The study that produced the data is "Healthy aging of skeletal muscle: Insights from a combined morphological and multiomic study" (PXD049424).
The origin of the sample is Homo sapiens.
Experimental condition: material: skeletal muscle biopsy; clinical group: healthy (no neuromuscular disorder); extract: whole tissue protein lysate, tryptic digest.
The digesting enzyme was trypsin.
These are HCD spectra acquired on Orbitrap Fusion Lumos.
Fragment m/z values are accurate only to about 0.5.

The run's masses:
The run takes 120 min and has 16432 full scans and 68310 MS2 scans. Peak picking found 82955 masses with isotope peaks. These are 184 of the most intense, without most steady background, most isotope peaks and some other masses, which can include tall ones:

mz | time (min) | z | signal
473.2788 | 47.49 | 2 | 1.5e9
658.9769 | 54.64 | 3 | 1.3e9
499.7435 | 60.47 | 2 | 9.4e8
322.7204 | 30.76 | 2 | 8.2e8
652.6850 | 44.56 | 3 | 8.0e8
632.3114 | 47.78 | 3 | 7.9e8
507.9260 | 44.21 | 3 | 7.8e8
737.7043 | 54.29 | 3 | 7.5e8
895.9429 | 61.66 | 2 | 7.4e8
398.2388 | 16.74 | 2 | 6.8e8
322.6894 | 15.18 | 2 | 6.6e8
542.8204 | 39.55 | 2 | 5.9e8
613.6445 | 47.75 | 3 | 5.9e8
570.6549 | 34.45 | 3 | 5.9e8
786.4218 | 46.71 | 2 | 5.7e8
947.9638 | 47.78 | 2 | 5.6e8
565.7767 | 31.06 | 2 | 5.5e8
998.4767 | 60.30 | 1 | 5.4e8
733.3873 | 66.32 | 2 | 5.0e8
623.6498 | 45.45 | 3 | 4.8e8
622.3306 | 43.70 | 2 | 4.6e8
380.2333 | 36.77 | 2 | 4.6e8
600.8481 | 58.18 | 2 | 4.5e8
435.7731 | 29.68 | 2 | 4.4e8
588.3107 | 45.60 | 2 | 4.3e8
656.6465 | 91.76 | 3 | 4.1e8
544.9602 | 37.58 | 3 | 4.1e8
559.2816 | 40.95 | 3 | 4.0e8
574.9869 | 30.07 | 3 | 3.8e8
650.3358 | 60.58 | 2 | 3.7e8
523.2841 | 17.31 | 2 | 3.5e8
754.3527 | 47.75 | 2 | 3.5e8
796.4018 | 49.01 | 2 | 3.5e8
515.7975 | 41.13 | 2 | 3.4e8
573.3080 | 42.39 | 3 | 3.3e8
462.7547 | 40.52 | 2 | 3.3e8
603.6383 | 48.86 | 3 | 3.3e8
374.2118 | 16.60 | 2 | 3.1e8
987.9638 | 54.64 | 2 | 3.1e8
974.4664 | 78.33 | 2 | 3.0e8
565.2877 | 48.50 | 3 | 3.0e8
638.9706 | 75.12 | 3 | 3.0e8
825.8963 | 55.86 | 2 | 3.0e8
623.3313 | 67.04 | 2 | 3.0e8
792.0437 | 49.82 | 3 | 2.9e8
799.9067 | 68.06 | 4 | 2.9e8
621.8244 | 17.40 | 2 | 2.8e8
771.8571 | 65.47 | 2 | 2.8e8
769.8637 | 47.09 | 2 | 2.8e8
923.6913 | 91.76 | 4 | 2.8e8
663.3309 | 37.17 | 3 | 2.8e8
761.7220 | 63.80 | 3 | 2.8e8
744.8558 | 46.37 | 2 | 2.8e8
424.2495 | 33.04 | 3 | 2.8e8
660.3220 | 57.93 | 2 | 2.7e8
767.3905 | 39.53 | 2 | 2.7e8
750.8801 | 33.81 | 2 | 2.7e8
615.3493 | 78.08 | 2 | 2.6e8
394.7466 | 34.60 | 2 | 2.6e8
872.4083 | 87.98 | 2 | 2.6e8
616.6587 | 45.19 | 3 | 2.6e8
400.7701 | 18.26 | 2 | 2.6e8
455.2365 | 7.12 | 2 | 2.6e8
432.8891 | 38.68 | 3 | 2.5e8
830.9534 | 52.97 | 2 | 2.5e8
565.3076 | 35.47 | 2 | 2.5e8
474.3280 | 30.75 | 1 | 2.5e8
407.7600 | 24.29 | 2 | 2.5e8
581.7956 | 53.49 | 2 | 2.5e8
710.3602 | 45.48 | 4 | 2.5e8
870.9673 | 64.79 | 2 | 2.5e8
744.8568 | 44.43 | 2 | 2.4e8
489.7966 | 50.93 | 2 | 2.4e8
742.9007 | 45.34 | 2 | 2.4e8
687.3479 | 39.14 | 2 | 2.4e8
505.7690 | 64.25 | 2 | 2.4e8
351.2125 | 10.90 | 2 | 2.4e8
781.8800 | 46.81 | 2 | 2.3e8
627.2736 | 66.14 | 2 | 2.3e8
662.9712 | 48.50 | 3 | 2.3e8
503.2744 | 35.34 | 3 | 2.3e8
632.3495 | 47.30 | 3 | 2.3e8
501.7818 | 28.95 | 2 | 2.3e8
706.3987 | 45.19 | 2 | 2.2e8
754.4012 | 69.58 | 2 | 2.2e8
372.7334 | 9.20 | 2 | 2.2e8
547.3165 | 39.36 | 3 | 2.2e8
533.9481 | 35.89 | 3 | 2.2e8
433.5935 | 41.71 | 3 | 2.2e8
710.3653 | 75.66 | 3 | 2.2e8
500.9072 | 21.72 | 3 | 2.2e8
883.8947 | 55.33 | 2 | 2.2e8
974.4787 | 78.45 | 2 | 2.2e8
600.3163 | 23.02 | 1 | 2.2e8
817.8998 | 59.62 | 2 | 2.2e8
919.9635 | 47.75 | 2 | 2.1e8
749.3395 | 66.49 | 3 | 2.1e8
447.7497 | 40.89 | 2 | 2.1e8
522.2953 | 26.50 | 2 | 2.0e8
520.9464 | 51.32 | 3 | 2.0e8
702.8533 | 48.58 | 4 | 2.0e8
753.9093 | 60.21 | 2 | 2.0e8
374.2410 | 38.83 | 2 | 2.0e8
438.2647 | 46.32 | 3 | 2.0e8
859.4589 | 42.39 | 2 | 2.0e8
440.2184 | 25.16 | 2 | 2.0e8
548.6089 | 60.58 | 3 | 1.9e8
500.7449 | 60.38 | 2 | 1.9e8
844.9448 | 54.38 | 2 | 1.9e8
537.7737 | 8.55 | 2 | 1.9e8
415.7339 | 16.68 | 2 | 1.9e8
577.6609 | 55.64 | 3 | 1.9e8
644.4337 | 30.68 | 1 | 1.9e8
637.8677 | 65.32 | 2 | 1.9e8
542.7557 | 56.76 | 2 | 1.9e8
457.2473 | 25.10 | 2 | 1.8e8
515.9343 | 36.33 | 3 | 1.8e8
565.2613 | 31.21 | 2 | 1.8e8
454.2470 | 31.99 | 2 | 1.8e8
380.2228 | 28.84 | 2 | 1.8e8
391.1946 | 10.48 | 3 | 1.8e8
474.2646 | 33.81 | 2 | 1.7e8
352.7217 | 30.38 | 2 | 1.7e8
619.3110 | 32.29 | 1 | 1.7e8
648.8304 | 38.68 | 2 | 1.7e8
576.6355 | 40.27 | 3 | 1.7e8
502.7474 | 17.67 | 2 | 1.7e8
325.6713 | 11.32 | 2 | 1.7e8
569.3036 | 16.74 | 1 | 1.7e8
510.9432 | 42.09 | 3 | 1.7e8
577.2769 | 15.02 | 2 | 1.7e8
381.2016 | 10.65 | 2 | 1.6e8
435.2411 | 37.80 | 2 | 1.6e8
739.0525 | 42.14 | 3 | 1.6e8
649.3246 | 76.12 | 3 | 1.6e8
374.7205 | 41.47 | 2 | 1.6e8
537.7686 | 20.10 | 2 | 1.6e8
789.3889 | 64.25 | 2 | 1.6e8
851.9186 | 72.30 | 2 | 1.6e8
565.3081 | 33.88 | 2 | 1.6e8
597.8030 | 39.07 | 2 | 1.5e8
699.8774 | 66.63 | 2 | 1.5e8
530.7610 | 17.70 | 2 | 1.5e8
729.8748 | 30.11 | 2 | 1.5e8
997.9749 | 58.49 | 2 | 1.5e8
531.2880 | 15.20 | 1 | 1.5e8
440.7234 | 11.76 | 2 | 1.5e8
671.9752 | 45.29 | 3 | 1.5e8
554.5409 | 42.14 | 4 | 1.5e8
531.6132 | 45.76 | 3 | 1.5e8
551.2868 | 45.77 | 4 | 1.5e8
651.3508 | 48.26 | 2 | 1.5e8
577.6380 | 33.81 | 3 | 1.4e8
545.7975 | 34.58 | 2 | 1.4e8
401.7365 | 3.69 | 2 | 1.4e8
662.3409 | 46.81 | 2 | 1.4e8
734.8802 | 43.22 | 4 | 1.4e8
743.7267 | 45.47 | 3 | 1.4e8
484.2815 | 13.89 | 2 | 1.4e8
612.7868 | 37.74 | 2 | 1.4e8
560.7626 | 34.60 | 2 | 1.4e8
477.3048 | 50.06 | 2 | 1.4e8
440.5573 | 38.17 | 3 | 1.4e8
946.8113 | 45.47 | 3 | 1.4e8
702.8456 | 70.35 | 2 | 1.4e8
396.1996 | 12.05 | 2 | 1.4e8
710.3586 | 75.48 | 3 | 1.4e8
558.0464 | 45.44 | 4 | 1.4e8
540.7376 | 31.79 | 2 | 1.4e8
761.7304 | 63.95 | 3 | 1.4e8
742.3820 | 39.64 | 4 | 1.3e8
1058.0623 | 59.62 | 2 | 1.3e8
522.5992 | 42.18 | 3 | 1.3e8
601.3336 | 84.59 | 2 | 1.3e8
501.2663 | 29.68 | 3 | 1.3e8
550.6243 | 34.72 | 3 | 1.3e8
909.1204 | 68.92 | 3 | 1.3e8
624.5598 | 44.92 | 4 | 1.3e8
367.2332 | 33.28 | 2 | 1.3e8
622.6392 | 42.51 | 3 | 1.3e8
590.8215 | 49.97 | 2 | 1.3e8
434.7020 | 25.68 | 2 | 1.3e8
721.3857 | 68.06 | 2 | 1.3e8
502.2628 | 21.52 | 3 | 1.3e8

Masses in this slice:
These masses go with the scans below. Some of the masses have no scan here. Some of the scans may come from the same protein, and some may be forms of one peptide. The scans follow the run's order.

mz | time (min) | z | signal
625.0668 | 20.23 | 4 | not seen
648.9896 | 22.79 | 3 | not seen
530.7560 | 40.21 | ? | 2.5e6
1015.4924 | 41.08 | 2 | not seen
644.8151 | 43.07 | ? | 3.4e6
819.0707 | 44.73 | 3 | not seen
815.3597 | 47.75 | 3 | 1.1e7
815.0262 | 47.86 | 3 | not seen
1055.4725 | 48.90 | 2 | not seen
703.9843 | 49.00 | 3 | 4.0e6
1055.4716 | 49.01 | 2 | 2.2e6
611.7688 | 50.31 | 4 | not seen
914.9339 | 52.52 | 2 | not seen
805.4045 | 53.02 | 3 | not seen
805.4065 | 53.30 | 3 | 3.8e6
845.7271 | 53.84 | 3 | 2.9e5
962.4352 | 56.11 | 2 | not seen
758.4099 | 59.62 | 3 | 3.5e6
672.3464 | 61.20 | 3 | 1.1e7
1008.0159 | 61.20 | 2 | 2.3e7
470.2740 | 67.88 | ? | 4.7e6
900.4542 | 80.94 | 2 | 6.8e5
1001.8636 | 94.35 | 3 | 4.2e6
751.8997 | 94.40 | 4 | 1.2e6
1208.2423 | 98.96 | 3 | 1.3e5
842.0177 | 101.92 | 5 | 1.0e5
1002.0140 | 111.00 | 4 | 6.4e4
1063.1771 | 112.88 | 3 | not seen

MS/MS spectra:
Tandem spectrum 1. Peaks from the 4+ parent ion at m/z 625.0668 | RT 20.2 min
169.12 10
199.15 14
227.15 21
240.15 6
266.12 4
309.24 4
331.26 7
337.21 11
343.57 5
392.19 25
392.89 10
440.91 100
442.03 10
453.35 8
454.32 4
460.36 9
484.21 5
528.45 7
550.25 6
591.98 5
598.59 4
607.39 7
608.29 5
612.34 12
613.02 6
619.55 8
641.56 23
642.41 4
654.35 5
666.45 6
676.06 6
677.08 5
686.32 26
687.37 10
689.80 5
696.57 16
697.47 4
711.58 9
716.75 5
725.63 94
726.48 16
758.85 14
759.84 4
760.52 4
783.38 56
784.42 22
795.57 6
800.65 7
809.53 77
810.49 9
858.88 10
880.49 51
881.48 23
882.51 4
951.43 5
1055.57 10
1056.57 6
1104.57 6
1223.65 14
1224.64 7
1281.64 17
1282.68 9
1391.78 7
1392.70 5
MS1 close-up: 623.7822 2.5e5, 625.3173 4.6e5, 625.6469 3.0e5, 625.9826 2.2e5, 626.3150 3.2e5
Candidate peptides:
- PEPTKKEENEVPAPAPPPEEPSK	0.99
Protein: Myosin-binding protein C, slow-type (MYBPC1, Q00872)
Identified fragments: 440.91 is y(8)++, 725.63 is b(13)++ or y(20)+++, 809.53 is b(15)++, 783.38 is y(7), 880.49 is y(8), 686.32 is y(6), 392.19 is y(7)++, 881.48 is y(8) 13C, 641.56 is b(11)++, 784.42 is y(7) 13C, 227.15 is b(2), 1281.64 is b(11), 199.15 is a(2), 687.37 is y(6) 13C, 1282.68 is b(11) 13C, 460.36 is y(4) or b(12)+++, 331.26 is y(3), 951.43 is y(9), 689.80 is b(12)++, 591.98 is b(10)++

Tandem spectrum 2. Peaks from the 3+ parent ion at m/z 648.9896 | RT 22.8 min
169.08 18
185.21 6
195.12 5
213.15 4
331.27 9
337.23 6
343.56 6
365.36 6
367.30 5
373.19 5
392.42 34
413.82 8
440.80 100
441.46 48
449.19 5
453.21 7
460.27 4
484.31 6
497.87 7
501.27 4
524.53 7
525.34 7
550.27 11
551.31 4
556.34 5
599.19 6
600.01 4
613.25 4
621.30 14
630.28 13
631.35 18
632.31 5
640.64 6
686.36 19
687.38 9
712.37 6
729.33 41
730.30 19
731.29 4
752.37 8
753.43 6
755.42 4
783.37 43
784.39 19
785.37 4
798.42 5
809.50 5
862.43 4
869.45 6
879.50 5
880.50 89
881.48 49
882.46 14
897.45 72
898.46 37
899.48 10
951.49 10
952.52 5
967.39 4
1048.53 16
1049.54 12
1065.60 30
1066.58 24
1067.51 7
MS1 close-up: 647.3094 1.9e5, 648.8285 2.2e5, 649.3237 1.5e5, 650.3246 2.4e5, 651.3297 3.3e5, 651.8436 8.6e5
Relative to scan 1, this peptide measures about 552.29 Da lighter. The peaks in common include scan 1's y(3), y(6), y(7), y(7)++, y(8), y(8)++ and y(9). Moved by the same mass, divided by the ion's charge: scan 1's b(11) to 729.33 (b(6) here), b(11)++ to 365.36 (b(6)++ here), b(12)++ to 413.82 (b(7)++ here).
Candidate peptides:
- KEENEVPAPAPPPEEPSK	0.99
Protein: Myosin-binding protein C, slow-type (MYBPC1, Q00872)
Identified fragments: 440.80 is y(8)++, 880.50 is y(8), 897.45 is b(8), 881.48 is y(8) 13C, 783.37 is y(7), 729.33 is b(6), 898.46 is b(8) 13C, 392.42 is y(7)++, 1065.60 is b(10), 1066.58 is b(10) 13C, 686.36 is y(6), 784.39 is y(7) 13C, 730.30 is b(6) 13C, 1048.53 is y(10), 621.30 is b(12)-H2O++, 630.28 is b(5) or b(12)++, 1049.54 is y(10) 13C, 951.49 is y(9), 687.38 is y(6) 13C, 331.27 is y(3), 413.82 is b(7)++, 497.87 is b(9)++, 712.37 is b(6)-NH3, 869.45 is a(8), 365.36 is b(6)++, 484.31 is b(4)-NH3, 952.52 is y(9) 13C, 798.42 is a(7), 449.19 is b(8)++, 879.50 is b(8)-H2O, 862.43 is y(8)-H2O, 613.25 is b(5)-NH3, 460.27 is y(4), 501.27 is b(4)

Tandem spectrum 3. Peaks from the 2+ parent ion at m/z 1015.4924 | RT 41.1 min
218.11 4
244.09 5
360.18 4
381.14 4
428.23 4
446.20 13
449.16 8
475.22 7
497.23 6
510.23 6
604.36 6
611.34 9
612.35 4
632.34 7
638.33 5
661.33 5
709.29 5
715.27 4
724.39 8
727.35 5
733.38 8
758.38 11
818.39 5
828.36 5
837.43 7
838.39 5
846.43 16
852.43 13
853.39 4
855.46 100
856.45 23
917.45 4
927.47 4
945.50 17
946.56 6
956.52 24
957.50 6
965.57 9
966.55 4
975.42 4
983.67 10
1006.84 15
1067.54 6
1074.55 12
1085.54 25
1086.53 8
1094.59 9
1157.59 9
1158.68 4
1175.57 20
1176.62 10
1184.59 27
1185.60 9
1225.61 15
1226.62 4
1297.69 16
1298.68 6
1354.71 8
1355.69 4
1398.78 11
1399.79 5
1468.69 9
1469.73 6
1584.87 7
Candidate peptides:
- KDSDWTLVETPPGEEQAK	0.99
Protein: a variant or close relative of Myosin-binding protein C, slow-type (MYBPC1, Q00872)
Identified fragments: 855.46 is y(8), 1184.59 is y(11), 1085.54 is y(10), 956.52 is y(9), 856.45 is y(8) 13C, 1175.57 is b(10), 945.50 is b(8), 1297.69 is y(12), 846.43 is b(7), 1006.84 is precursor-H2O++, 446.20 is b(4), 1074.55 is b(9), 1398.78 is y(13), 758.38 is y(7), 1176.62 is b(10) 13C, 1157.59 is b(10)-H2O, 1185.60 is y(11) 13C, 1086.53 is y(10) 13C, 733.38 is b(6), 837.43 is y(8)-H2O, 475.22 is y(4), 1584.87 is y(14), 632.34 is b(5), 957.50 is y(9) 13C, 1067.54 is y(10)-H2O, 1298.68 is y(12) 13C, 946.56 is b(8) 13C, 604.36 is y(5), 1399.79 is y(13) 13C, 828.36 is b(7)-H2O, 818.39 is a(7), 244.09 is b(2), 661.33 is y(6), 917.45 is a(8), 428.23 is b(4)-H2O, 715.27 is b(6)-H2O, 218.11 is y(2), 927.47 is b(8)-H2O

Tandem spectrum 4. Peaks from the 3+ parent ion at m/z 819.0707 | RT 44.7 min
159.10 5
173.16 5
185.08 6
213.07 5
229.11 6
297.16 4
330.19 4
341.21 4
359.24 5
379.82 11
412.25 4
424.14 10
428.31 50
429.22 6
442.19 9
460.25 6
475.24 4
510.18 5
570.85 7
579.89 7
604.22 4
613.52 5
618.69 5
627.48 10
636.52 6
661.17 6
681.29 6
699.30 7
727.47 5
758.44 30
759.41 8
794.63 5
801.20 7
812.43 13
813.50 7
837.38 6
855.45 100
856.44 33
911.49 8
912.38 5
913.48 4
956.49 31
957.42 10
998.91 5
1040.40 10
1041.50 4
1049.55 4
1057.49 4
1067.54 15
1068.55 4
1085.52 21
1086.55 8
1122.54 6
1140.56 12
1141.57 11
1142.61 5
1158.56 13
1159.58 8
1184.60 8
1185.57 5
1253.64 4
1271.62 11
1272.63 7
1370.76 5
Candidate peptides:
- EAGTTPAKDWTLVETPPGEEQAK	0.99
Protein: Myosin-binding protein C, slow-type (MYBPC1, Q00872)
Identified fragments: 855.45 is y(8), 428.31 is y(8)++, 856.44 is y(8) 13C, 956.49 is y(9), 758.44 is y(7), 1085.52 is y(10), 1067.54 is y(10)-H2O, 1158.56 is b(11), 1140.56 is b(11)-H2O, 379.82 is y(7)++, 1141.57 is b(11)-H2O 13C, 1271.62 is b(12), 957.42 is y(9) 13C, 627.48 is b(12)-H2O++, 442.19 is b(5)-H2O, 1184.60 is y(11), 759.41 is y(7) 13C, 1086.55 is y(10) 13C, 1159.58 is b(11) 13C, 1272.63 is b(12) 13C, 570.85 is b(11)-H2O++, 579.89 is b(11)++, 837.38 is y(8)-H2O, 636.52 is b(12)++, 460.25 is b(5), 359.24 is b(4), 1370.76 is b(13), 173.16 is a(2), 159.10 is imm W, 1185.57 is y(11) 13C, 341.21 is b(4)-H2O, 475.24 is y(4), 604.22 is y(5), 1057.49 is b(10), 1253.64 is b(12)-H2O

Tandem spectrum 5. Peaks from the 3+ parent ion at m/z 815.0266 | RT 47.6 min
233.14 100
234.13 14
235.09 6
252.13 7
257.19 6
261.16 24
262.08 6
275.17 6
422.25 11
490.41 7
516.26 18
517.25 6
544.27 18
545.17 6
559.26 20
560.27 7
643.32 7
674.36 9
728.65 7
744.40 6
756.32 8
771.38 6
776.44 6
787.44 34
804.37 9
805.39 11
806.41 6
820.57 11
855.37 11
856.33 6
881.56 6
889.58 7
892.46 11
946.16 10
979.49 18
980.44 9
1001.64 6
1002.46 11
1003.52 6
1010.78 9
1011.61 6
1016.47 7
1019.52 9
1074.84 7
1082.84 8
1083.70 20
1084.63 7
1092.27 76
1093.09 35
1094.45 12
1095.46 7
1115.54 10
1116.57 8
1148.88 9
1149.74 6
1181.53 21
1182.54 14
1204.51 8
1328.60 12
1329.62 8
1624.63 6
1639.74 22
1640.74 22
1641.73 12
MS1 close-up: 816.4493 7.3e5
Candidate peptides:
- FIYENHPDVFSDSSMDHFQK	0.99
Protein: Myozenin-1 (MYOZ1, Q9NP98)
Identified fragments: 233.14 is a(2), 1092.27 is y(18)++, 787.44 is b(6)-NH3 or y(6)-H2O, 261.16 is b(2), 1639.74 is y(14), 1640.74 is y(14) 13C, 1181.53 is y(10), 559.26 is y(4), 979.49 is y(8), 1182.54 is y(10) 13C, 1094.45 is y(9), 1328.60 is y(11), 820.57 is y(14)++, 1002.46 is b(17)-H2O++, 805.39 is y(6), 892.46 is y(7), 422.25 is y(3), 946.16 is y(16)++, 1115.54 is b(9), 674.36 is y(5), 980.44 is y(8) 13C, 1148.88 is b(19)++ or y(19)++, 804.37 is b(6), 1010.78 is y(17)++, 1116.57 is b(9) 13C, 1329.62 is y(11) 13C, 1016.47 is b(8), 560.27 is y(4) 13C, 490.41 is y(8)++, 728.65 is y(18)+++, 1095.46 is y(9) 13C, 1001.64 is y(17)-H2O++, 275.17 is y(2), 806.41 is y(6) 13C, 257.19 is y(2)-H2O

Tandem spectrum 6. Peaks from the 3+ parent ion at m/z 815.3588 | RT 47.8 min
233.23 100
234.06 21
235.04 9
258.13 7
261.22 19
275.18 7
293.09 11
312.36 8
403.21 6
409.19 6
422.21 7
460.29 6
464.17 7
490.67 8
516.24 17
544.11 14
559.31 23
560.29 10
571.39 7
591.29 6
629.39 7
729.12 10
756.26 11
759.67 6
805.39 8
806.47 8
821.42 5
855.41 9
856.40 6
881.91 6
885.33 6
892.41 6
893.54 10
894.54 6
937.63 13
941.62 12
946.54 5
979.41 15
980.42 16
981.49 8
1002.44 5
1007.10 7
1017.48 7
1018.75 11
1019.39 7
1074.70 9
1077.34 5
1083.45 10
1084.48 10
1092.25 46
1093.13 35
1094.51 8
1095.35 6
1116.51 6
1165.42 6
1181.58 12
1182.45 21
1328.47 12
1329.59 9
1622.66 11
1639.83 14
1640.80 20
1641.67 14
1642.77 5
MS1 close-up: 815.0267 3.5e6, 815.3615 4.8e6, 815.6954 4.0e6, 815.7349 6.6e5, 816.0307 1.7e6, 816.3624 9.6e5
Compared with scan 5, this peptide measures about 1.00 Da heavier. Shared peaks include that scan's y(7), y(8), y(9), y(10), y(11), y(16)++, y(18)++ and y(18)+++.
Candidate peptides:
- FIYEN(deam)HPDVFSDSSMDHFQK	0.70
- FIYENHPDVFSDSSMDHFQK picked at isotope +1	0.15
Protein: Myozenin-1 (MYOZ1, Q9NP98)
Identified fragments (first sequence): 233.23 is a(2), 1092.25 is y(18)++, 559.31 is y(4), 261.22 is b(2), 979.41 is y(8), 1639.83 is y(14) or b(14), 937.63 is y(16)-H2O++, 1328.47 is y(11), 1181.58 is y(10), 1622.66 is y(14)-NH3 or b(14)-NH3, 560.29 is y(4) 13C, 729.12 is y(18)+++, 1083.45 is y(18)-H2O++, 1329.59 is y(11) 13C, 1094.51 is y(9), 805.39 is y(6) or b(6), 275.18 is y(2), 258.13 is y(2)-NH3, 1017.48 is b(8), 422.21 is y(3), 591.29 is y(10)++, 892.41 is y(7), 1095.35 is y(9) 13C, 1116.51 is b(9), 946.54 is y(16)++

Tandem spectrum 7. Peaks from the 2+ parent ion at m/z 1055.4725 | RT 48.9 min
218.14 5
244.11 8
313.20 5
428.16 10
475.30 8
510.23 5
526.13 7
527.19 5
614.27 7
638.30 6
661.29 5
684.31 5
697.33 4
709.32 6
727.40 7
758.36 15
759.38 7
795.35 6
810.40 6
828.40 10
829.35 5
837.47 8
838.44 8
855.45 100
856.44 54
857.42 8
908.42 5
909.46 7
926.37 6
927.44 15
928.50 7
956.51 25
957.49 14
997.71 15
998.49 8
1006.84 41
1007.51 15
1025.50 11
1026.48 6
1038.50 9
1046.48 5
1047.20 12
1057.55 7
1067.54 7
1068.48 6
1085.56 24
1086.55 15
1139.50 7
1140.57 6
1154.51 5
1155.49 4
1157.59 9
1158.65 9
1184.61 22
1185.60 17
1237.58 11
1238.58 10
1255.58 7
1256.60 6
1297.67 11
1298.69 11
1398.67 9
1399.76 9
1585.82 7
Compared with scan 3, this peptide measures about 79.96 Da heavier. Recurring here: scan 3's y(6), y(7), y(8), y(9), y(10), y(11), y(12) and y(13). Shifted by that mass: scan 3's b(4) to 526.13, b(7) to 926.37, b(8) to 1025.50, b(9) to 1154.51, b(10) to 1255.58.
Candidate peptides:
- KDS(ph)DWTLVETPPGEEQAK	0.95
Protein: a variant or close relative of Myosin-binding protein C, slow-type (MYBPC1, Q00872)
Identified fragments: 855.45 is y(8), 856.44 is y(8) 13C, 1006.84 is precursor-H3PO4++, 956.51 is y(9), 1085.56 is y(10), 1184.61 is y(11), 1185.60 is y(11) 13C, 1086.55 is y(10) 13C, 927.44 is b(8)-H3PO4, 758.36 is y(7), 1007.51 is b(8)-H2O, 957.49 is y(9) 13C, 1237.58 is b(10)-H2O, 1025.50 is b(8), 1298.69 is y(12) 13C, 1297.67 is y(12), 828.40 is b(7)-H3PO4, 1238.58 is b(10)-H2O 13C, 428.16 is b(4)-H3PO4, 1157.59 is b(10)-H3PO4, 1399.76 is y(13) 13C, 1398.67 is y(13), 838.44 is y(8)-NH3, 475.30 is y(4), 837.47 is y(8)-H2O, 244.11 is b(2), 526.13 is b(4), 1067.54 is y(10)-H2O, 759.38 is y(7) 13C, 1255.58 is b(10), 928.50 is b(8)-H3PO4 13C, 909.46 is b(7)-NH3, 614.27 is b(5)-H3PO4, 926.37 is b(7), 1256.60 is b(10) 13C, 795.35 is b(6)-H2O, 1026.48 is b(8) 13C, 1046.48 is precursor-H2O++, 908.42 is b(7)-H2O, 829.35 is b(7)-H3PO4 13C, 218.14 is y(2), 661.29 is y(6), 1154.51 is b(9), 684.31 is a(5), 313.20 is b(3)-H3PO4, 1155.49 is b(9) 13C

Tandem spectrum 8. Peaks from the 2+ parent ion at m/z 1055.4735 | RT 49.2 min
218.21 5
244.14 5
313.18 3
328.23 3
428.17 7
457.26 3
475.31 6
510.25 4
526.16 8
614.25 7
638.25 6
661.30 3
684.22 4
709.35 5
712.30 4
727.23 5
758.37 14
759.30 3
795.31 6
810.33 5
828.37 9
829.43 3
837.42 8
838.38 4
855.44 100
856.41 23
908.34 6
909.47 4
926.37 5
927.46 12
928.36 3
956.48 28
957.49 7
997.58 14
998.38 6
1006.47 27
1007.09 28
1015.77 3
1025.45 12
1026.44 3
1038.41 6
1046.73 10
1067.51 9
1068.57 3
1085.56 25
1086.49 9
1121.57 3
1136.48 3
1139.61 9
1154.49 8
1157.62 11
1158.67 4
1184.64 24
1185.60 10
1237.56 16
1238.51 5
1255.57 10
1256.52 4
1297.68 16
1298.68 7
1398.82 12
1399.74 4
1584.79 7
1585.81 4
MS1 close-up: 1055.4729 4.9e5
The same precursor as scan 7 and at about the same time. Recurring here: scan 7's y(6), y(7), y(8), y(9), y(10), y(11), y(12) and y(13).
Candidate peptides:
- KDS(ph)DWTLVETPPGEEQAK	0.98
Protein: a variant or close relative of Myosin-binding protein C, slow-type (MYBPC1, Q00872)
Identified fragments: 855.44 is y(8), 956.48 is y(9), 1006.47 is precursor-H3PO4++, 1085.56 is y(10), 1184.64 is y(11), 856.41 is y(8) 13C, 1237.56 is b(10)-H2O, 1297.68 is y(12), 997.58 is a(8), 758.37 is y(7), 1398.82 is y(13), 1025.45 is b(8), 927.46 is b(8)-H3PO4, 1157.62 is b(10)-H3PO4, 1046.73 is precursor-H2O++, 1255.57 is b(10), 1185.60 is y(11) 13C, 1086.49 is y(10) 13C, 1067.51 is y(10)-H2O, 828.37 is b(7)-H3PO4, 837.42 is y(8)-H2O, 526.16 is b(4), 1154.49 is b(9), 1584.79 is y(14), 428.17 is b(4)-H3PO4, 1298.68 is y(12) 13C, 614.25 is b(5)-H3PO4, 957.49 is y(9) 13C, 475.31 is y(4), 908.34 is b(7)-H2O, 795.31 is b(6)-H2O, 926.37 is b(7), 218.21 is y(2), 244.14 is b(2), 712.30 is b(5), 1256.52 is b(10) 13C, 1399.74 is y(13) 13C, 1585.81 is y(14) 13C, 684.22 is a(5), 1158.67 is b(10)-H3PO4 13C, 313.18 is b(3)-H3PO4, 661.30 is y(6), 1136.48 is b(9)-H2O, 829.43 is b(7)-H3PO4 13C, 1026.44 is b(8) 13C, 328.23 is y(3)-H2O, 759.30 is y(7) 13C, 928.36 is b(8)-H3PO4 13C, 457.26 is y(4)-H2O

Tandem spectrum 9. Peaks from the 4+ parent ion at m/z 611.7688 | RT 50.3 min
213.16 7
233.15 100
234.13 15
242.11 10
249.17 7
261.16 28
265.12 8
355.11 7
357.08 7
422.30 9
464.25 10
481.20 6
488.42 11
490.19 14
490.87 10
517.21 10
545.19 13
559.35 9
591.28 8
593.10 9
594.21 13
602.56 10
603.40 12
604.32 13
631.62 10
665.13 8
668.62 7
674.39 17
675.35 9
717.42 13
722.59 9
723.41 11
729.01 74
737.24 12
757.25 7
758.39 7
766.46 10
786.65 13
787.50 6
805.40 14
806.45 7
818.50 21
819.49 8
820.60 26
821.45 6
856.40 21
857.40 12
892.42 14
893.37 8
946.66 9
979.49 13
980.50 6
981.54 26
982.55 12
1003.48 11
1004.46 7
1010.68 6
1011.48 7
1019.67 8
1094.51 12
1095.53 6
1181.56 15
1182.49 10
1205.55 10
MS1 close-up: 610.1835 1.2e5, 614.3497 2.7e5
Against scan 5, the neutral mass is about 0.99 Da heavier. The peaks in common include scan 5's y(4), y(5), y(7), y(8), y(9), y(10), y(16)++ and y(18)+++.
Candidate peptides:
- FIYEN(deam)HPDVFSDSSMDHFQK	0.60
- FIYENHPDVFSDSSMDHFQK picked at isotope +1	0.30
Protein: Myozenin-1 (MYOZ1, Q9NP98)
Identified fragments (first sequence): 233.15 is a(2), 729.01 is y(18)+++, 261.16 is b(2), 820.60 is y(14)++ or b(14)++, 674.39 is y(5), 1181.56 is y(10), 805.40 is y(6) or b(6), 892.42 is y(7), 979.49 is y(8), 1094.51 is y(9), 1182.49 is y(10) 13C, 675.35 is y(5) 13C, 559.35 is y(4), 946.66 is y(16)++, 422.30 is y(3), 593.10 is y(15)+++, 893.37 is y(7) 13C, 591.28 is y(10)++, 665.13 is y(11)++, 980.50 is y(8) 13C, 1095.53 is y(9) 13C

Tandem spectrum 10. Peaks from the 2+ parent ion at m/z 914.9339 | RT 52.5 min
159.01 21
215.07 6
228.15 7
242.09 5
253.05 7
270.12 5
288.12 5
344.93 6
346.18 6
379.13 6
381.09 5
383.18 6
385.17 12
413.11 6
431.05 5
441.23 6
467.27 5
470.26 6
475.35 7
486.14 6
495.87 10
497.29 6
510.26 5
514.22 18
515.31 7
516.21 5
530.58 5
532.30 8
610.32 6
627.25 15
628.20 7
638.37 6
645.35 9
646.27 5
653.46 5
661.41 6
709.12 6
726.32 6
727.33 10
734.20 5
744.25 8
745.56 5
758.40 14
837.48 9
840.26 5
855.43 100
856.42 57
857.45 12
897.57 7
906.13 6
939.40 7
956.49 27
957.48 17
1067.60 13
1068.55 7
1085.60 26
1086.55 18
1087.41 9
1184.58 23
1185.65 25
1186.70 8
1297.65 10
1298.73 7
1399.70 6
Candidate peptides:
- EDWTLVETPPGEEQAK	0.99
Protein: a variant or close relative of Myosin-binding protein C, slow-type (MYBPC1, Q00872)
Identified fragments: 855.43 is y(8), 856.42 is y(8) 13C, 956.49 is y(9), 1085.60 is y(10), 1184.58 is y(11), 159.01 is imm W, 514.22 is b(4)-H2O, 1086.55 is y(10) 13C, 957.48 is y(9) 13C, 627.25 is b(5)-H2O, 758.40 is y(7), 1067.60 is y(10)-H2O, 727.33 is b(6)-NH3, 1297.65 is y(12), 645.35 is b(5), 837.48 is y(8)-H2O, 744.25 is b(6), 532.30 is b(4), 939.40 is y(9)-NH3, 628.20 is b(5)-H2O 13C, 515.31 is b(4)-H2O 13C, 475.35 is y(4), 1298.73 is y(12) 13C, 906.13 is precursor-H2O++, 661.41 is y(6), 726.32 is b(6)-H2O, 413.11 is b(3)-H2O, 346.18 is y(3), 431.05 is b(3)

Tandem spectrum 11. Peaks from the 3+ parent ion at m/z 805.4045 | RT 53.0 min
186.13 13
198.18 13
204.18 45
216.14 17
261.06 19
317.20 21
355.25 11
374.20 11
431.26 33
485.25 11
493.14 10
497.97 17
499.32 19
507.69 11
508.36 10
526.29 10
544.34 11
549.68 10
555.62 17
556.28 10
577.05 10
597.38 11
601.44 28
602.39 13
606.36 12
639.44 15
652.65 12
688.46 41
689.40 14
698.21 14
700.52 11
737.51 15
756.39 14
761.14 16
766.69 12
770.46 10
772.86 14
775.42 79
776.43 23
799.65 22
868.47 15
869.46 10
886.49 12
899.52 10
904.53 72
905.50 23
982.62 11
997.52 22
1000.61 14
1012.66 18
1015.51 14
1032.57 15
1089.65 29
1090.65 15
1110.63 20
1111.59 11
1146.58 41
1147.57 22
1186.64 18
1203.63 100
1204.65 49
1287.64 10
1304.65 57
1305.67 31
Candidate peptides:
- KS(ph)SKLIMELTGGGQESSGLNLGK	0.25
- KSS(ph)KLIMELTGGGQESSGLNLGK	0.20
- anything else	0.55
Protein: Myozenin-1 (MYOZ1, Q9NP98), if the peptide is right
Identified fragments (first sequence): 1203.63 is y(13), 775.42 is y(8), 904.53 is y(9), 1304.65 is y(14), 1204.65 is y(13) 13C, 204.18 is y(2), 1146.58 is y(12), 688.46 is y(7), 431.26 is y(4), 1305.67 is y(14) 13C, 1089.65 is y(11), 601.44 is y(6), 776.43 is y(8) 13C, 905.50 is y(9) 13C, 997.52 is b(8), 1147.57 is y(12) 13C, 799.65 is precursor-H2O+++, 317.20 is y(3), 1110.63 is b(9), 499.32 is b(8)++, 1012.66 is b(9)-H3PO4, 1186.64 is y(13)-NH3, 216.14 is y(4)++, 737.51 is b(6), 639.44 is b(6)-H3PO4, 1090.65 is y(11) 13C, 868.47 is b(7), 1032.57 is y(10), 1000.61 is b(20)-H3PO4++, 1015.51 is y(10)-NH3, 772.86 is precursor-H3PO4+++, 689.40 is y(7) 13C, 186.13 is y(2)-H2O, 198.18 is b(2)-H3PO4, 886.49 is y(9)-H2O, 606.36 is b(5)-H2O or b(10)++, 544.34 is y(5), 1111.59 is b(9) 13C, 355.25 is a(3), 899.52 is b(8)-H3PO4, 770.46 is b(7)-H3PO4, 526.29 is b(5)-H3PO4 or y(5)-H2O, 869.46 is b(7) 13C, 1287.64 is y(14)-NH3

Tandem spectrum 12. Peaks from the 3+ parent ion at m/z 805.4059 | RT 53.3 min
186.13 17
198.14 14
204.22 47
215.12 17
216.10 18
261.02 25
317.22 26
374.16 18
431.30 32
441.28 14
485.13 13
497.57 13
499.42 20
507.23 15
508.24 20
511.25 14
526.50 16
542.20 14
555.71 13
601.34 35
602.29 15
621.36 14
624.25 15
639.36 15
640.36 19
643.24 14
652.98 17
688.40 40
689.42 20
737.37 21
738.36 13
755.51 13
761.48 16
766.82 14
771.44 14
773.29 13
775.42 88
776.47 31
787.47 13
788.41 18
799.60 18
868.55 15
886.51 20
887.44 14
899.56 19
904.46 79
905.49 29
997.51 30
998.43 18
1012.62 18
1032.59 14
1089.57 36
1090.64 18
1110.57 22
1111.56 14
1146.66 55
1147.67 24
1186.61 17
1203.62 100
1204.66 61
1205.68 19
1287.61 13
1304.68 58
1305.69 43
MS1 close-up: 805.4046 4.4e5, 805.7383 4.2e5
Candidate peptides:
- KSS(ph)KLIMELTGGGQESSGLNLGK	0.30
- KS(ph)SKLIMELTGGGQESSGLNLGK	0.30
- anything else	0.40
Protein: Myozenin-1 (MYOZ1, Q9NP98), if the peptide is right
Identified fragments (first sequence): 1203.62 is y(13), 775.42 is y(8), 904.46 is y(9), 1204.66 is y(13) 13C, 1304.68 is y(14), 1146.66 is y(12), 204.22 is y(2), 1305.69 is y(14) 13C, 688.40 is y(7), 1089.57 is y(11), 601.34 is y(6), 431.30 is y(4), 776.47 is y(8) 13C, 997.51 is b(8), 905.49 is y(9) 13C, 317.22 is y(3), 1147.67 is y(12) 13C, 1110.57 is b(9), 737.37 is b(6), 499.42 is b(8)++, 689.42 is y(7) 13C, 886.51 is y(9)-H2O, 899.56 is b(8)-H3PO4, 799.60 is precursor-H2O+++, 216.10 is b(2), 1090.64 is y(11) 13C, 998.43 is b(8) 13C, 1012.62 is b(9)-H3PO4, 652.98 is y(14)++, 186.13 is y(2)-H2O, 1186.61 is y(13)-NH3, 868.55 is b(7), 639.36 is b(6)-H3PO4, 624.25 is b(5), 511.25 is b(4), 887.44 is y(9)-H2O 13C, 198.14 is b(2)-H2O, 771.44 is b(15)-H3PO4++, 1032.59 is y(10), 1111.56 is b(9) 13C, 555.71 is b(9)++, 1287.61 is y(14)-NH3

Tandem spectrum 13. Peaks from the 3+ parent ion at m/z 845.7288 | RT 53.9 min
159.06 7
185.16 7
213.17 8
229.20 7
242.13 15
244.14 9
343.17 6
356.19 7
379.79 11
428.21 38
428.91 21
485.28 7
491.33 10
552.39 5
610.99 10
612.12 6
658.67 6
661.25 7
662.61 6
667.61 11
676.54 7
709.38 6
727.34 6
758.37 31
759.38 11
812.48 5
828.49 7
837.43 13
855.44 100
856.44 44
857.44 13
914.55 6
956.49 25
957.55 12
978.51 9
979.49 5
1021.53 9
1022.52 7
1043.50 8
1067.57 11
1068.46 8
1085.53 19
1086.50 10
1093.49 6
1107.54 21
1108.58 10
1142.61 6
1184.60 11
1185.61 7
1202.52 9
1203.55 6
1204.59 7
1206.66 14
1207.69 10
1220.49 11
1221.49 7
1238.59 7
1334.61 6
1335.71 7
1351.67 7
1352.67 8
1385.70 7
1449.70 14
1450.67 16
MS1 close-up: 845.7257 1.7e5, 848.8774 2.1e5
Compared with scan 4, this peptide measures about 79.97 Da heavier. Recurring here: that scan's y(7), y(7)++, y(8), y(8)++, y(9), y(10) and y(11). Shifted by that mass, divided by the ion's charge: scan 4's b(11) to 1238.59, b(12) to 1351.67, b(12)++ to 676.54, b(13) to 1450.67.
Candidate peptides:
- EAGTT(ph)PAKDWTLVETPPGEEQAK	0.70
- EAGT(ph)TPAKDWTLVETPPGEEQAK	0.15
Protein: Myosin-binding protein C, slow-type (MYBPC1, Q00872)
Identified fragments (first sequence): 855.44 is y(8), 856.44 is y(8) 13C, 428.21 is y(8)++, 758.37 is y(7), 956.49 is y(9), 1085.53 is y(10), 1450.67 is b(13), 837.43 is y(8)-H2O, 957.55 is y(9) 13C, 1067.57 is y(10)-H2O, 1184.60 is y(11), 759.38 is y(7) 13C, 1220.49 is b(11)-H2O, 379.79 is y(7)++, 610.99 is b(11)-H2O++, 1086.50 is y(10) 13C, 1352.67 is b(13)-H3PO4, 1238.59 is b(11), 1351.67 is b(12), 1185.61 is y(11) 13C, 676.54 is b(12)++, 159.06 is imm W, 661.25 is y(6), 1334.61 is b(12)-NH3, 914.55 is y(16)++

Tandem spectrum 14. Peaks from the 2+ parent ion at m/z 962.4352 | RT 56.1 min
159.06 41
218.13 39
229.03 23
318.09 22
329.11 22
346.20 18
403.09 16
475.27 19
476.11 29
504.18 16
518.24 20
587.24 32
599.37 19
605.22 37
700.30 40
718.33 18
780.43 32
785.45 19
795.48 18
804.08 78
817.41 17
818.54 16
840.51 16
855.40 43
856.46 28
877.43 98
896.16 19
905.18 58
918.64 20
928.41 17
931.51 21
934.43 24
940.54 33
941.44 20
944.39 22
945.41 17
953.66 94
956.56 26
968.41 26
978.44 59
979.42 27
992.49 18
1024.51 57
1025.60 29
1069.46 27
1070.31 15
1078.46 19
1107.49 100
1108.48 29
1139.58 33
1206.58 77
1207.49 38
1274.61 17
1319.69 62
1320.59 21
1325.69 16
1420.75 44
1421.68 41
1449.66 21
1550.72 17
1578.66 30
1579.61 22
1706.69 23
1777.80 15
Relative to scan 3, the neutral mass is about 106.11 Da lighter. Recurring here: scan 3's y(2), y(4), y(8) and y(9). Moved by the same mass: scan 3's b(9) to 968.41 (b(8) here), b(10) to 1069.46 (b(9) here).
Candidate peptides:
- DSDWTLVETPPGEEQAK plus a sodium ion in place of a proton (+21.982 Da), site not determined	0.90
Protein: a variant or close relative of Myosin-binding protein C, slow-type (MYBPC1, Q00872)
Identified fragments: 1107.49 is y(10), 953.66 is precursor-H2O++, 804.08 is y(14)++, 1206.58 is y(11), 1319.69 is y(12), 905.18 is y(16)++, 1420.75 is y(13), 855.40 is y(8), 159.06 is imm W, 1421.68 is y(13) 13C, 700.30 is b(6)-H2O, 218.13 is y(2), 1207.49 is y(11) 13C, 605.22 is b(5), 587.24 is b(5)-H2O, 1578.66 is b(14), 1108.48 is y(10) 13C, 476.11 is a(4), 856.46 is y(8) 13C, 1069.46 is b(9), 956.56 is y(9), 968.41 is b(8), 1706.69 is b(15), 329.11 is y(3)-NH3, 1579.61 is b(14) 13C, 318.09 is b(3), 1449.66 is b(13), 1320.59 is b(12), 475.27 is y(4), 896.16 is y(16)-H2O++, 718.33 is b(6), 346.20 is y(3), 817.41 is b(7), 504.18 is b(4), 1070.31 is b(9) 13C, 1777.80 is b(16)

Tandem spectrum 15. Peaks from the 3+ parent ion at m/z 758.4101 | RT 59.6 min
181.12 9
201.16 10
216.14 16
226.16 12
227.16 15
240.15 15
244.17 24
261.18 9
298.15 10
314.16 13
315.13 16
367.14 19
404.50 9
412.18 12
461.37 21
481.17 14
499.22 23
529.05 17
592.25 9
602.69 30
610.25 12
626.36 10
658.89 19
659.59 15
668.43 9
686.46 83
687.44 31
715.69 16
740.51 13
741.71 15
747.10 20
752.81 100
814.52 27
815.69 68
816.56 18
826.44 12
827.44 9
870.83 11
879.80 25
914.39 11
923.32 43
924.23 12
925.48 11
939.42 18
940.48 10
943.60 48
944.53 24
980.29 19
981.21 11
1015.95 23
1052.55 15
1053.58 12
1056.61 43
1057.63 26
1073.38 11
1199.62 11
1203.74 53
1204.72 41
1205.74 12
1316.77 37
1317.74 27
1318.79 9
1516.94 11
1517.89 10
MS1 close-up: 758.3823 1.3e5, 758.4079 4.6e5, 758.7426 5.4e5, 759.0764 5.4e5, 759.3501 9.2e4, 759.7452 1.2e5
Candidate peptides:
- QN(deam)ANSQLSILFIEKPQGGTVK	0.95
Protein: Myosin-binding protein C, slow-type (MYBPC1, Q00872)
Identified fragments: 752.81 is precursor-H2O+++, 686.46 is y(7), 815.69 is y(15)++, 1203.74 is y(11), 943.60 is y(9), 1056.61 is y(10), 923.32 is y(17)++, 1204.72 is y(11) 13C, 1316.77 is y(12), 687.44 is y(7) 13C, 602.69 is y(11)++, 1317.74 is y(12) 13C, 814.52 is y(8), 1057.63 is y(10) 13C, 879.80 is y(16)++, 944.53 is y(9) 13C, 244.17 is b(2), 1015.95 is y(19)++, 499.22 is b(5)-NH3, 461.37 is y(5), 980.29 is y(18)++, 658.89 is y(12)++, 939.42 is b(9)-H2O, 529.05 is y(10)++, 315.13 is b(3), 216.14 is a(2), 715.69 is y(13)++, 227.16 is b(2)-NH3, 826.44 is b(8)-H2O, 412.18 is b(4)-NH3, 226.16 is b(2)-H2O, 1073.38 is y(20)++, 1516.94 is y(14), 1517.89 is y(14) 13C, 298.15 is b(3)-NH3, 626.36 is b(6)-H2O, 668.43 is y(7)-H2O

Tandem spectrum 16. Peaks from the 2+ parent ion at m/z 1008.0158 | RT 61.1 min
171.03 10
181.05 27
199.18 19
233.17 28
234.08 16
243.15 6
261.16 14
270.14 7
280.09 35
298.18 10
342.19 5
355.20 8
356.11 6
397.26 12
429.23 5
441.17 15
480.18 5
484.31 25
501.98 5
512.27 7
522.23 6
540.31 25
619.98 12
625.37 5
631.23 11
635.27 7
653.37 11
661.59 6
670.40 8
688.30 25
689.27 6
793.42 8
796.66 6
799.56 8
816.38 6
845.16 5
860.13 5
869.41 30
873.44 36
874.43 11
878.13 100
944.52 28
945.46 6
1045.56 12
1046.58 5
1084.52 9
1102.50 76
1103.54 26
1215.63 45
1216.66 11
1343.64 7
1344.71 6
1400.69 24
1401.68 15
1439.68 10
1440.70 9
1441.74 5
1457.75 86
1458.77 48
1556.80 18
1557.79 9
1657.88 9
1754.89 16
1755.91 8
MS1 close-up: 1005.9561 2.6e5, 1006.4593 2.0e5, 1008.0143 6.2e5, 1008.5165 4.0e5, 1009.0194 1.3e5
Candidate peptides:
- FLPTVGGQLGTAGQGFSYSK	0.99
Protein: Myozenin-1 (MYOZ1, Q9NP98)
Identified fragments: 878.13 is y(18)++, 1457.75 is y(15), 1102.50 is y(11), 1458.77 is y(15) 13C, 1215.63 is y(12), 873.44 is y(8), 944.52 is y(9), 233.17 is a(2), 1103.54 is y(11) 13C, 688.30 is y(6), 540.31 is b(5)-H2O, 484.31 is y(4), 1400.69 is y(14), 1556.80 is y(16), 1754.89 is y(18), 1401.68 is y(14) 13C, 441.17 is b(4)-H2O, 261.16 is b(2), 1045.56 is y(10), 397.26 is y(3), 1216.66 is y(12) 13C, 874.43 is y(8) 13C, 631.23 is y(5), 1439.68 is y(15)-H2O, 1657.88 is y(17), 1084.52 is y(11)-H2O, 1557.79 is y(16) 13C, 1755.91 is y(18) 13C, 670.40 is y(6)-H2O, 1343.64 is y(13), 945.46 is y(9) 13C, 243.15 is b(2)-H2O, 689.27 is y(6) 13C, 1344.71 is y(13) 13C, 816.38 is y(7), 1046.58 is y(10) 13C

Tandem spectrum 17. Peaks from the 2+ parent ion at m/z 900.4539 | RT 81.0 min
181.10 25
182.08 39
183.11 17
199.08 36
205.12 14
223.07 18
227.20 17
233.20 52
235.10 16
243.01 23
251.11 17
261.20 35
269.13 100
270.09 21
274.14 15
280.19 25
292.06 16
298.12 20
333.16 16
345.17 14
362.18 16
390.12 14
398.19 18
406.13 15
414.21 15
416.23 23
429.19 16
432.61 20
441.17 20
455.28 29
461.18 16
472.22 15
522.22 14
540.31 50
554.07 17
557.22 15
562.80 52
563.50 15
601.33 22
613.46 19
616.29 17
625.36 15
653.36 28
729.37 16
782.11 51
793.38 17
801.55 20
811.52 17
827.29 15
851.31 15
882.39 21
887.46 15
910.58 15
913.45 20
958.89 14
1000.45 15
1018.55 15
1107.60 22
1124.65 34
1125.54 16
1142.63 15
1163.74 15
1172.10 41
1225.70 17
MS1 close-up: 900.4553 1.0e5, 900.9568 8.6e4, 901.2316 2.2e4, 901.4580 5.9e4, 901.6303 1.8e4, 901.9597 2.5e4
Relative to scan 16, the neutral mass is about 215.12 Da lighter. Shared peaks include that scan's b(2). Shifted by that mass: that scan's y(3) to 182.08 (y(1) here), y(4) to 269.13 (y(2) here), y(5) to 416.23 (y(3) here), y(7) to 601.33 (y(5) here), y(9) to 729.37 (y(7) here).
Candidate peptides:
- FLPTVGGQLGTAGQGFSY	0.99
Protein: Myozenin-1 (MYOZ1, Q9NP98)
Identified fragments: 269.13 is y(2), 233.20 is a(2), 540.31 is b(5)-H2O, 182.08 is y(1), 261.20 is b(2), 1124.65 is b(12)-H2O, 416.23 is y(3), 601.33 is y(5), 913.45 is b(9), 398.19 is y(3)-H2O, 251.11 is y(2)-H2O, 729.37 is y(7), 1125.54 is b(12)-H2O 13C, 1000.45 is y(10), 1142.63 is b(12), 887.46 is y(9)

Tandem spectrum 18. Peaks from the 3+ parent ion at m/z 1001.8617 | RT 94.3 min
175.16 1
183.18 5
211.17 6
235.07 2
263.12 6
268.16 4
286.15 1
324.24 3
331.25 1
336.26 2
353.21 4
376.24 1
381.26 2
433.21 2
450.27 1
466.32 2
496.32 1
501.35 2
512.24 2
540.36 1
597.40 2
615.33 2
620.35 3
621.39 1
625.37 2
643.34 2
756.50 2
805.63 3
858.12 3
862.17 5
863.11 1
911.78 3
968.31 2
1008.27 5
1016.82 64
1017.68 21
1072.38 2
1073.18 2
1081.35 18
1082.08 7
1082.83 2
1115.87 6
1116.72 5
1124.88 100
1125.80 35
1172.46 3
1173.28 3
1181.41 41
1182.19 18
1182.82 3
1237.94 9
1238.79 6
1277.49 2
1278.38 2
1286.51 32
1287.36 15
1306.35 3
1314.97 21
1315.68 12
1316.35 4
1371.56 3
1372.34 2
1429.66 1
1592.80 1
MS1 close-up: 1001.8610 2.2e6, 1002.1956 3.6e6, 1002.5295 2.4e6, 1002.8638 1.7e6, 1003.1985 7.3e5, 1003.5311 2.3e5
Candidate peptides:
- FDLGPLLSEPLVLYNQNLSNRPSFNR	0.99
Protein: Myozenin-1 (MYOZ1, Q9NP98)
Identified fragments: 1124.88 is y(19)++, 1016.82 is y(17)++, 1181.41 is y(20)++, 1286.51 is y(22)++, 1314.97 is y(23)++, 1081.35 is y(18)++, 1315.68 is y(11)-NH3, 1237.94 is y(21)++, 263.12 is b(2), 862.17 is y(14)++, 1371.56 is y(24)++, 620.35 is y(5), 805.63 is y(13)++, 1182.82 is b(11), 911.78 is y(15)++, 858.12 is y(22)+++, 643.34 is b(6), 621.39 is y(5) 13C

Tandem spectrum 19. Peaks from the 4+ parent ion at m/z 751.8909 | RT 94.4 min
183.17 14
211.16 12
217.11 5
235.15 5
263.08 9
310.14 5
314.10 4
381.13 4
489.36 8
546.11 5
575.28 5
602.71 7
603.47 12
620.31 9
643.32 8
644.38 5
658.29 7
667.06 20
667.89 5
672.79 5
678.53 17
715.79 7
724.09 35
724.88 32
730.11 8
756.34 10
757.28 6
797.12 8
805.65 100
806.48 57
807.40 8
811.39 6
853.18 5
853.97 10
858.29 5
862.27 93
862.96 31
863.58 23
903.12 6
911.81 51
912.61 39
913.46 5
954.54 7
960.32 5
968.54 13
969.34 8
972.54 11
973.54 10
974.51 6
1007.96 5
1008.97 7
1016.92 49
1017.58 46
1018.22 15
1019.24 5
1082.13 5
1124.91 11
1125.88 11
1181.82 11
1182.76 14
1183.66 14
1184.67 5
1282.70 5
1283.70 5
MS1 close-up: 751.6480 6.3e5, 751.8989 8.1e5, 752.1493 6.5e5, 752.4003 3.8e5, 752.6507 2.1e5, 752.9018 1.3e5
Candidate peptides:
- FDLGPLLSEPLVLYN(deam)QNLSNRPSFNR	0.40
- FDLGPLLSEPLVLYNQ(deam)NLSNRPSFNR	0.20
- FDLGPLLSEPLVLYNQN(deam)LSNRPSFNR	0.20
- FDLGPLLSEPLVLYNQNLSN(deam)RPSFNR	0.10
Protein: Myozenin-1 (MYOZ1, Q9NP98)
Identified fragments (first sequence): 805.65 is y(13)++, 862.27 is y(14)++, 911.81 is y(15)++, 1016.92 is y(17)++, 667.06 is y(11)++, 678.53 is y(17)+++, 1182.76 is b(11), 968.54 is y(16)++, 1181.82 is y(20)++, 972.54 is b(9), 1124.91 is y(19)++, 756.34 is b(7), 620.31 is y(5), 263.08 is b(2), 643.32 is b(6), 489.36 is y(8)++, 954.54 is b(9)-H2O, 903.12 is y(15)-H2O++, 757.28 is b(7) 13C, 235.15 is a(2), 858.29 is y(22)+++

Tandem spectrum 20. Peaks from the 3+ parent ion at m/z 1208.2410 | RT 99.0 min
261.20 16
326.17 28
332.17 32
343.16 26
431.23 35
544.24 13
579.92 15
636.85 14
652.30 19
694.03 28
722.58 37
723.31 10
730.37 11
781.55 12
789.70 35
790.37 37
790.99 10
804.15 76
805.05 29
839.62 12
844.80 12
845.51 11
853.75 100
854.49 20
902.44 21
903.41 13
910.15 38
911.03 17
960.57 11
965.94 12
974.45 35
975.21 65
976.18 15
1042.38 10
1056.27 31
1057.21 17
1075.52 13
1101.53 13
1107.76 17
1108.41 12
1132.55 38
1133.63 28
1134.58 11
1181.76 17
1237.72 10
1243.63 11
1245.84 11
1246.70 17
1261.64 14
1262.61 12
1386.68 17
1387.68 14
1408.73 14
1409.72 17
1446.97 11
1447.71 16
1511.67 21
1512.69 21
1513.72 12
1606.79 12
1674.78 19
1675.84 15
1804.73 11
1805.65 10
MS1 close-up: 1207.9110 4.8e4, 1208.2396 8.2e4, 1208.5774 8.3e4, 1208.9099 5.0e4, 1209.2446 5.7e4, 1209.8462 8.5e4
Candidate peptides:
- WRPPDHIGAAGLDGYVLEYCFEGTEDWIVANK picked at isotope +1	0.35
- anything else	0.65
Protein: a variant or close relative of Myosin-binding protein C, slow-type (MYBPC1, Q00872), if the peptide is right
Identified fragments: 853.75 is b(16)++, 804.15 is b(15)++, 910.15 is b(17)++, 1132.55 is y(10), 722.58 is b(14)++, 431.23 is y(4), 974.45 is y(8), 332.17 is y(3), 1056.27 is b(19)++, 694.03 is b(13)++, 326.17 is b(2)-NH3, 1133.63 is y(10) 13C, 343.16 is b(2), 1512.69 is y(13) 13C, 1511.67 is y(13), 902.44 is b(7), 652.30 is b(5), 1674.78 is y(14), 1386.68 is b(13), 1107.76 is b(20)++, 261.20 is y(2), 579.92 is b(11)++, 1675.84 is y(14) 13C, 1261.64 is y(11), 1387.68 is b(13) 13C, 1408.73 is y(12), 903.41 is b(7) 13C, 544.24 is y(5), 1101.53 is b(10), 1075.52 is y(9), 1262.61 is y(11) 13C, 1606.79 is b(15), 965.94 is b(18)-NH3++ or b(18)-H2O++, 1243.63 is y(11)-H2O or a(12), 1446.97 is b(26)++, 730.37 is y(6), 845.51 is y(7), 1245.84 is b(22)++

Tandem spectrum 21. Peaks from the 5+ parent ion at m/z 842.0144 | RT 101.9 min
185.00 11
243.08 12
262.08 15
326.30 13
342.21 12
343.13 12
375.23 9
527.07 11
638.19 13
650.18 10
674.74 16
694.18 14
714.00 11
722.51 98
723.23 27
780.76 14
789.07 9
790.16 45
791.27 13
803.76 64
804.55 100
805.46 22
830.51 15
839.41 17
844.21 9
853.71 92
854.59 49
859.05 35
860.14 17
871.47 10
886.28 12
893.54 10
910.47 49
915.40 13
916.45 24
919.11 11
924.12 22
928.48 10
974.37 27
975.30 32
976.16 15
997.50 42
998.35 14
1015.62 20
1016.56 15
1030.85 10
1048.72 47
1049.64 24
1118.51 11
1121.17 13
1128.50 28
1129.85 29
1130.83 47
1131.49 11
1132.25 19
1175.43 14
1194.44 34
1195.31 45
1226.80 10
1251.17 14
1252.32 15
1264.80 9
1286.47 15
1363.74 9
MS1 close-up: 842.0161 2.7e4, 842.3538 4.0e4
Candidate peptides:
- WRPPDHIGAAGLDGYVLEYCFEGTEDWIVANKDLIDK	0.90
Protein: a variant or close relative of Myosin-binding protein C, slow-type (MYBPC1, Q00872)
Identified fragments: 722.51 is b(14)++, 853.71 is b(16)++, 803.76 is b(15)++, 1048.72 is y(18)++, 997.50 is y(17)++ or y(9)-H2O, 859.05 is y(15)++, 1194.44 is y(20)++, 1129.85 is y(19)++, 1128.50 is y(10), 974.37 is b(18)++, 916.45 is y(8), 1015.62 is y(9), 262.08 is y(2), 830.51 is y(14)++, 1016.56 is y(9) 13C, 1251.17 is y(21)++, 1121.17 is y(19)-H2O++ or b(30)+++, 650.18 is b(18)+++, 375.23 is y(3)

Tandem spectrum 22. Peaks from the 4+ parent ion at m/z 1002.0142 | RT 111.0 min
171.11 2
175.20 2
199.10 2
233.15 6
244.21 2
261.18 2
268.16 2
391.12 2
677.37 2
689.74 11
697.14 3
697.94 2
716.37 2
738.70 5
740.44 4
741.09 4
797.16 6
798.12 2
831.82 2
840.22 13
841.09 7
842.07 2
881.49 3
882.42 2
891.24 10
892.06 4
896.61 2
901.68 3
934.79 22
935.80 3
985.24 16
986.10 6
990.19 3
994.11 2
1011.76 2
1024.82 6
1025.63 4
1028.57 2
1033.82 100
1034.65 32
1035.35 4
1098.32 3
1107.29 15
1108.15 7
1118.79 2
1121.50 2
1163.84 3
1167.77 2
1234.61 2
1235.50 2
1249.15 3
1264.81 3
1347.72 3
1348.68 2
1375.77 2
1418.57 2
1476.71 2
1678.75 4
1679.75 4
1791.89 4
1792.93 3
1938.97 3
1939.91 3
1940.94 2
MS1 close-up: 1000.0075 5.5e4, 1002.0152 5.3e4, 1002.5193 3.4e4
Candidate peptides: no reliable match

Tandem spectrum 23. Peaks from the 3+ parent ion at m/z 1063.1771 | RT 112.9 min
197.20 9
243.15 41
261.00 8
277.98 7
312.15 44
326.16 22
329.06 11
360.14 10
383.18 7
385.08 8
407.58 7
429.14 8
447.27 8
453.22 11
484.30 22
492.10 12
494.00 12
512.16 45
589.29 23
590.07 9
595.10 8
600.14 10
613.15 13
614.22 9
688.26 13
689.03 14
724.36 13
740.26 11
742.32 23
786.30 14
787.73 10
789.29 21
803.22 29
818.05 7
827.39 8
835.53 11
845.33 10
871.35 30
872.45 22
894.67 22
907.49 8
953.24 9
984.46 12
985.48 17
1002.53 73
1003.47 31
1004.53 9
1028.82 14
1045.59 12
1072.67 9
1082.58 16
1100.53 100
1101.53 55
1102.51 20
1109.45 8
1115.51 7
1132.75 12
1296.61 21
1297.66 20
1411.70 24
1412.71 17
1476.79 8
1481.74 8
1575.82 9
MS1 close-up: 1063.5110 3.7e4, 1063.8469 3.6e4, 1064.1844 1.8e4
Candidate peptides:
- TPIPW(diox)LSSGEPVDYNVDIGIPLDGETEEL	0.35
- anything else	0.65
Protein: Myozenin-1 (MYOZ1, Q9NP98), if the peptide is right
Identified fragments: 1100.53 is b(10), 1002.53 is y(9), 1101.53 is b(10) 13C, 312.15 is b(3), 243.15 is y(2)-H2O, 1003.47 is y(9) 13C, 1411.70 is b(13), 894.67 is b(16)++, 1296.61 is b(12), 1297.66 is b(12) 13C, 1412.71 is b(13) 13C, 1082.58 is b(10)-H2O, 984.46 is y(9)-H2O, 740.26 is b(6), 845.33 is b(15)++, 827.39 is b(7), 1481.74 is y(14)-H2O, 1115.51 is y(10)

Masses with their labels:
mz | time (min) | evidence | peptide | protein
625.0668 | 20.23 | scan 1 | PEPTKKEENEVPAPAPPPEEPSK | MYBPC1
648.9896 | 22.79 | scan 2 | KEENEVPAPAPPPEEPSK | MYBPC1
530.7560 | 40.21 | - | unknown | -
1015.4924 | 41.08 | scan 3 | KDSDWTLVETPPGEEQAK | a variant or close relative of MYBPC1
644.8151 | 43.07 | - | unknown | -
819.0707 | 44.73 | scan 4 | EAGTTPAKDWTLVETPPGEEQAK | MYBPC1
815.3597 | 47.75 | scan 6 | FIYEN(deam)HPDVFSDSSMDHFQK (uncertain) | MYOZ1
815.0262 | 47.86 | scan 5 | FIYENHPDVFSDSSMDHFQK | MYOZ1
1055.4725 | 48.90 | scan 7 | KDS(ph)DWTLVETPPGEEQAK | a variant or close relative of MYBPC1
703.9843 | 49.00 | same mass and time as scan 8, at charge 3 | KDS(ph)DWTLVETPPGEEQAK | a variant or close relative of MYBPC1
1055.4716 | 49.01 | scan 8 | KDS(ph)DWTLVETPPGEEQAK | a variant or close relative of MYBPC1
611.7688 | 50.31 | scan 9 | FIYEN(deam)HPDVFSDSSMDHFQK (uncertain) | MYOZ1
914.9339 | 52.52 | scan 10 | EDWTLVETPPGEEQAK | a variant or close relative of MYBPC1
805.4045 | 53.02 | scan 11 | KS(ph)SKLIMELTGGGQESSGLNLGK (only a guess) | MYOZ1, if the peptide is right
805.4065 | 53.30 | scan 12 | KSS(ph)KLIMELTGGGQESSGLNLGK (only a guess) | MYOZ1, if the peptide is right
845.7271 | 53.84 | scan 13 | EAGTT(ph)PAKDWTLVETPPGEEQAK (site uncertain) | MYBPC1
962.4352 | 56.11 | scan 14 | DSDWTLVETPPGEEQAK with a sodium ion in place of a proton (+21.982 Da); the site is not settled | a variant or close relative of MYBPC1
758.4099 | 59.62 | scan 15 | QN(deam)ANSQLSILFIEKPQGGTVK | MYBPC1
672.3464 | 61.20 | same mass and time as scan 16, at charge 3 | FLPTVGGQLGTAGQGFSYSK | MYOZ1
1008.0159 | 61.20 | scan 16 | FLPTVGGQLGTAGQGFSYSK | MYOZ1
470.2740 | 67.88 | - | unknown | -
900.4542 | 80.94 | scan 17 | FLPTVGGQLGTAGQGFSY | MYOZ1
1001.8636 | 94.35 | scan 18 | FDLGPLLSEPLVLYNQNLSNRPSFNR | MYOZ1
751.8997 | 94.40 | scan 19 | FDLGPLLSEPLVLYN(deam)QNLSNRPSFNR (site uncertain) | MYOZ1
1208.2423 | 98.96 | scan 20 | WRPPDHIGAAGLDGYVLEYCFEGTEDWIVANK picked at isotope +1 (only a guess) | a variant or close relative of MYBPC1, if the peptide is right
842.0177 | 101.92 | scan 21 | WRPPDHIGAAGLDGYVLEYCFEGTEDWIVANKDLIDK | a variant or close relative of MYBPC1
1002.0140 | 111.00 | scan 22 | unknown | -
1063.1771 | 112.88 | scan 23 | TPIPW(diox)LSSGEPVDYNVDIGIPLDGETEEL (only a guess) | MYOZ1, if the peptide is right

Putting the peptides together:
- Scans 1, 2, 3, 4, 7, 8, 10, 13, 14, 15 and 21: 8 peptides of Myosin-binding protein C, slow-type (MYBPC1, Q00872) or of its close relatives. Scan 20 may belong here too.
- Scans 5, 6, 9, 16, 17, 18 and 19: 4 peptides of Myozenin-1 (MYOZ1, Q9NP98). These scans cover residues 70-109 and 245-270 of its 299 residues. Scans 11, 12 and 23 may belong here too.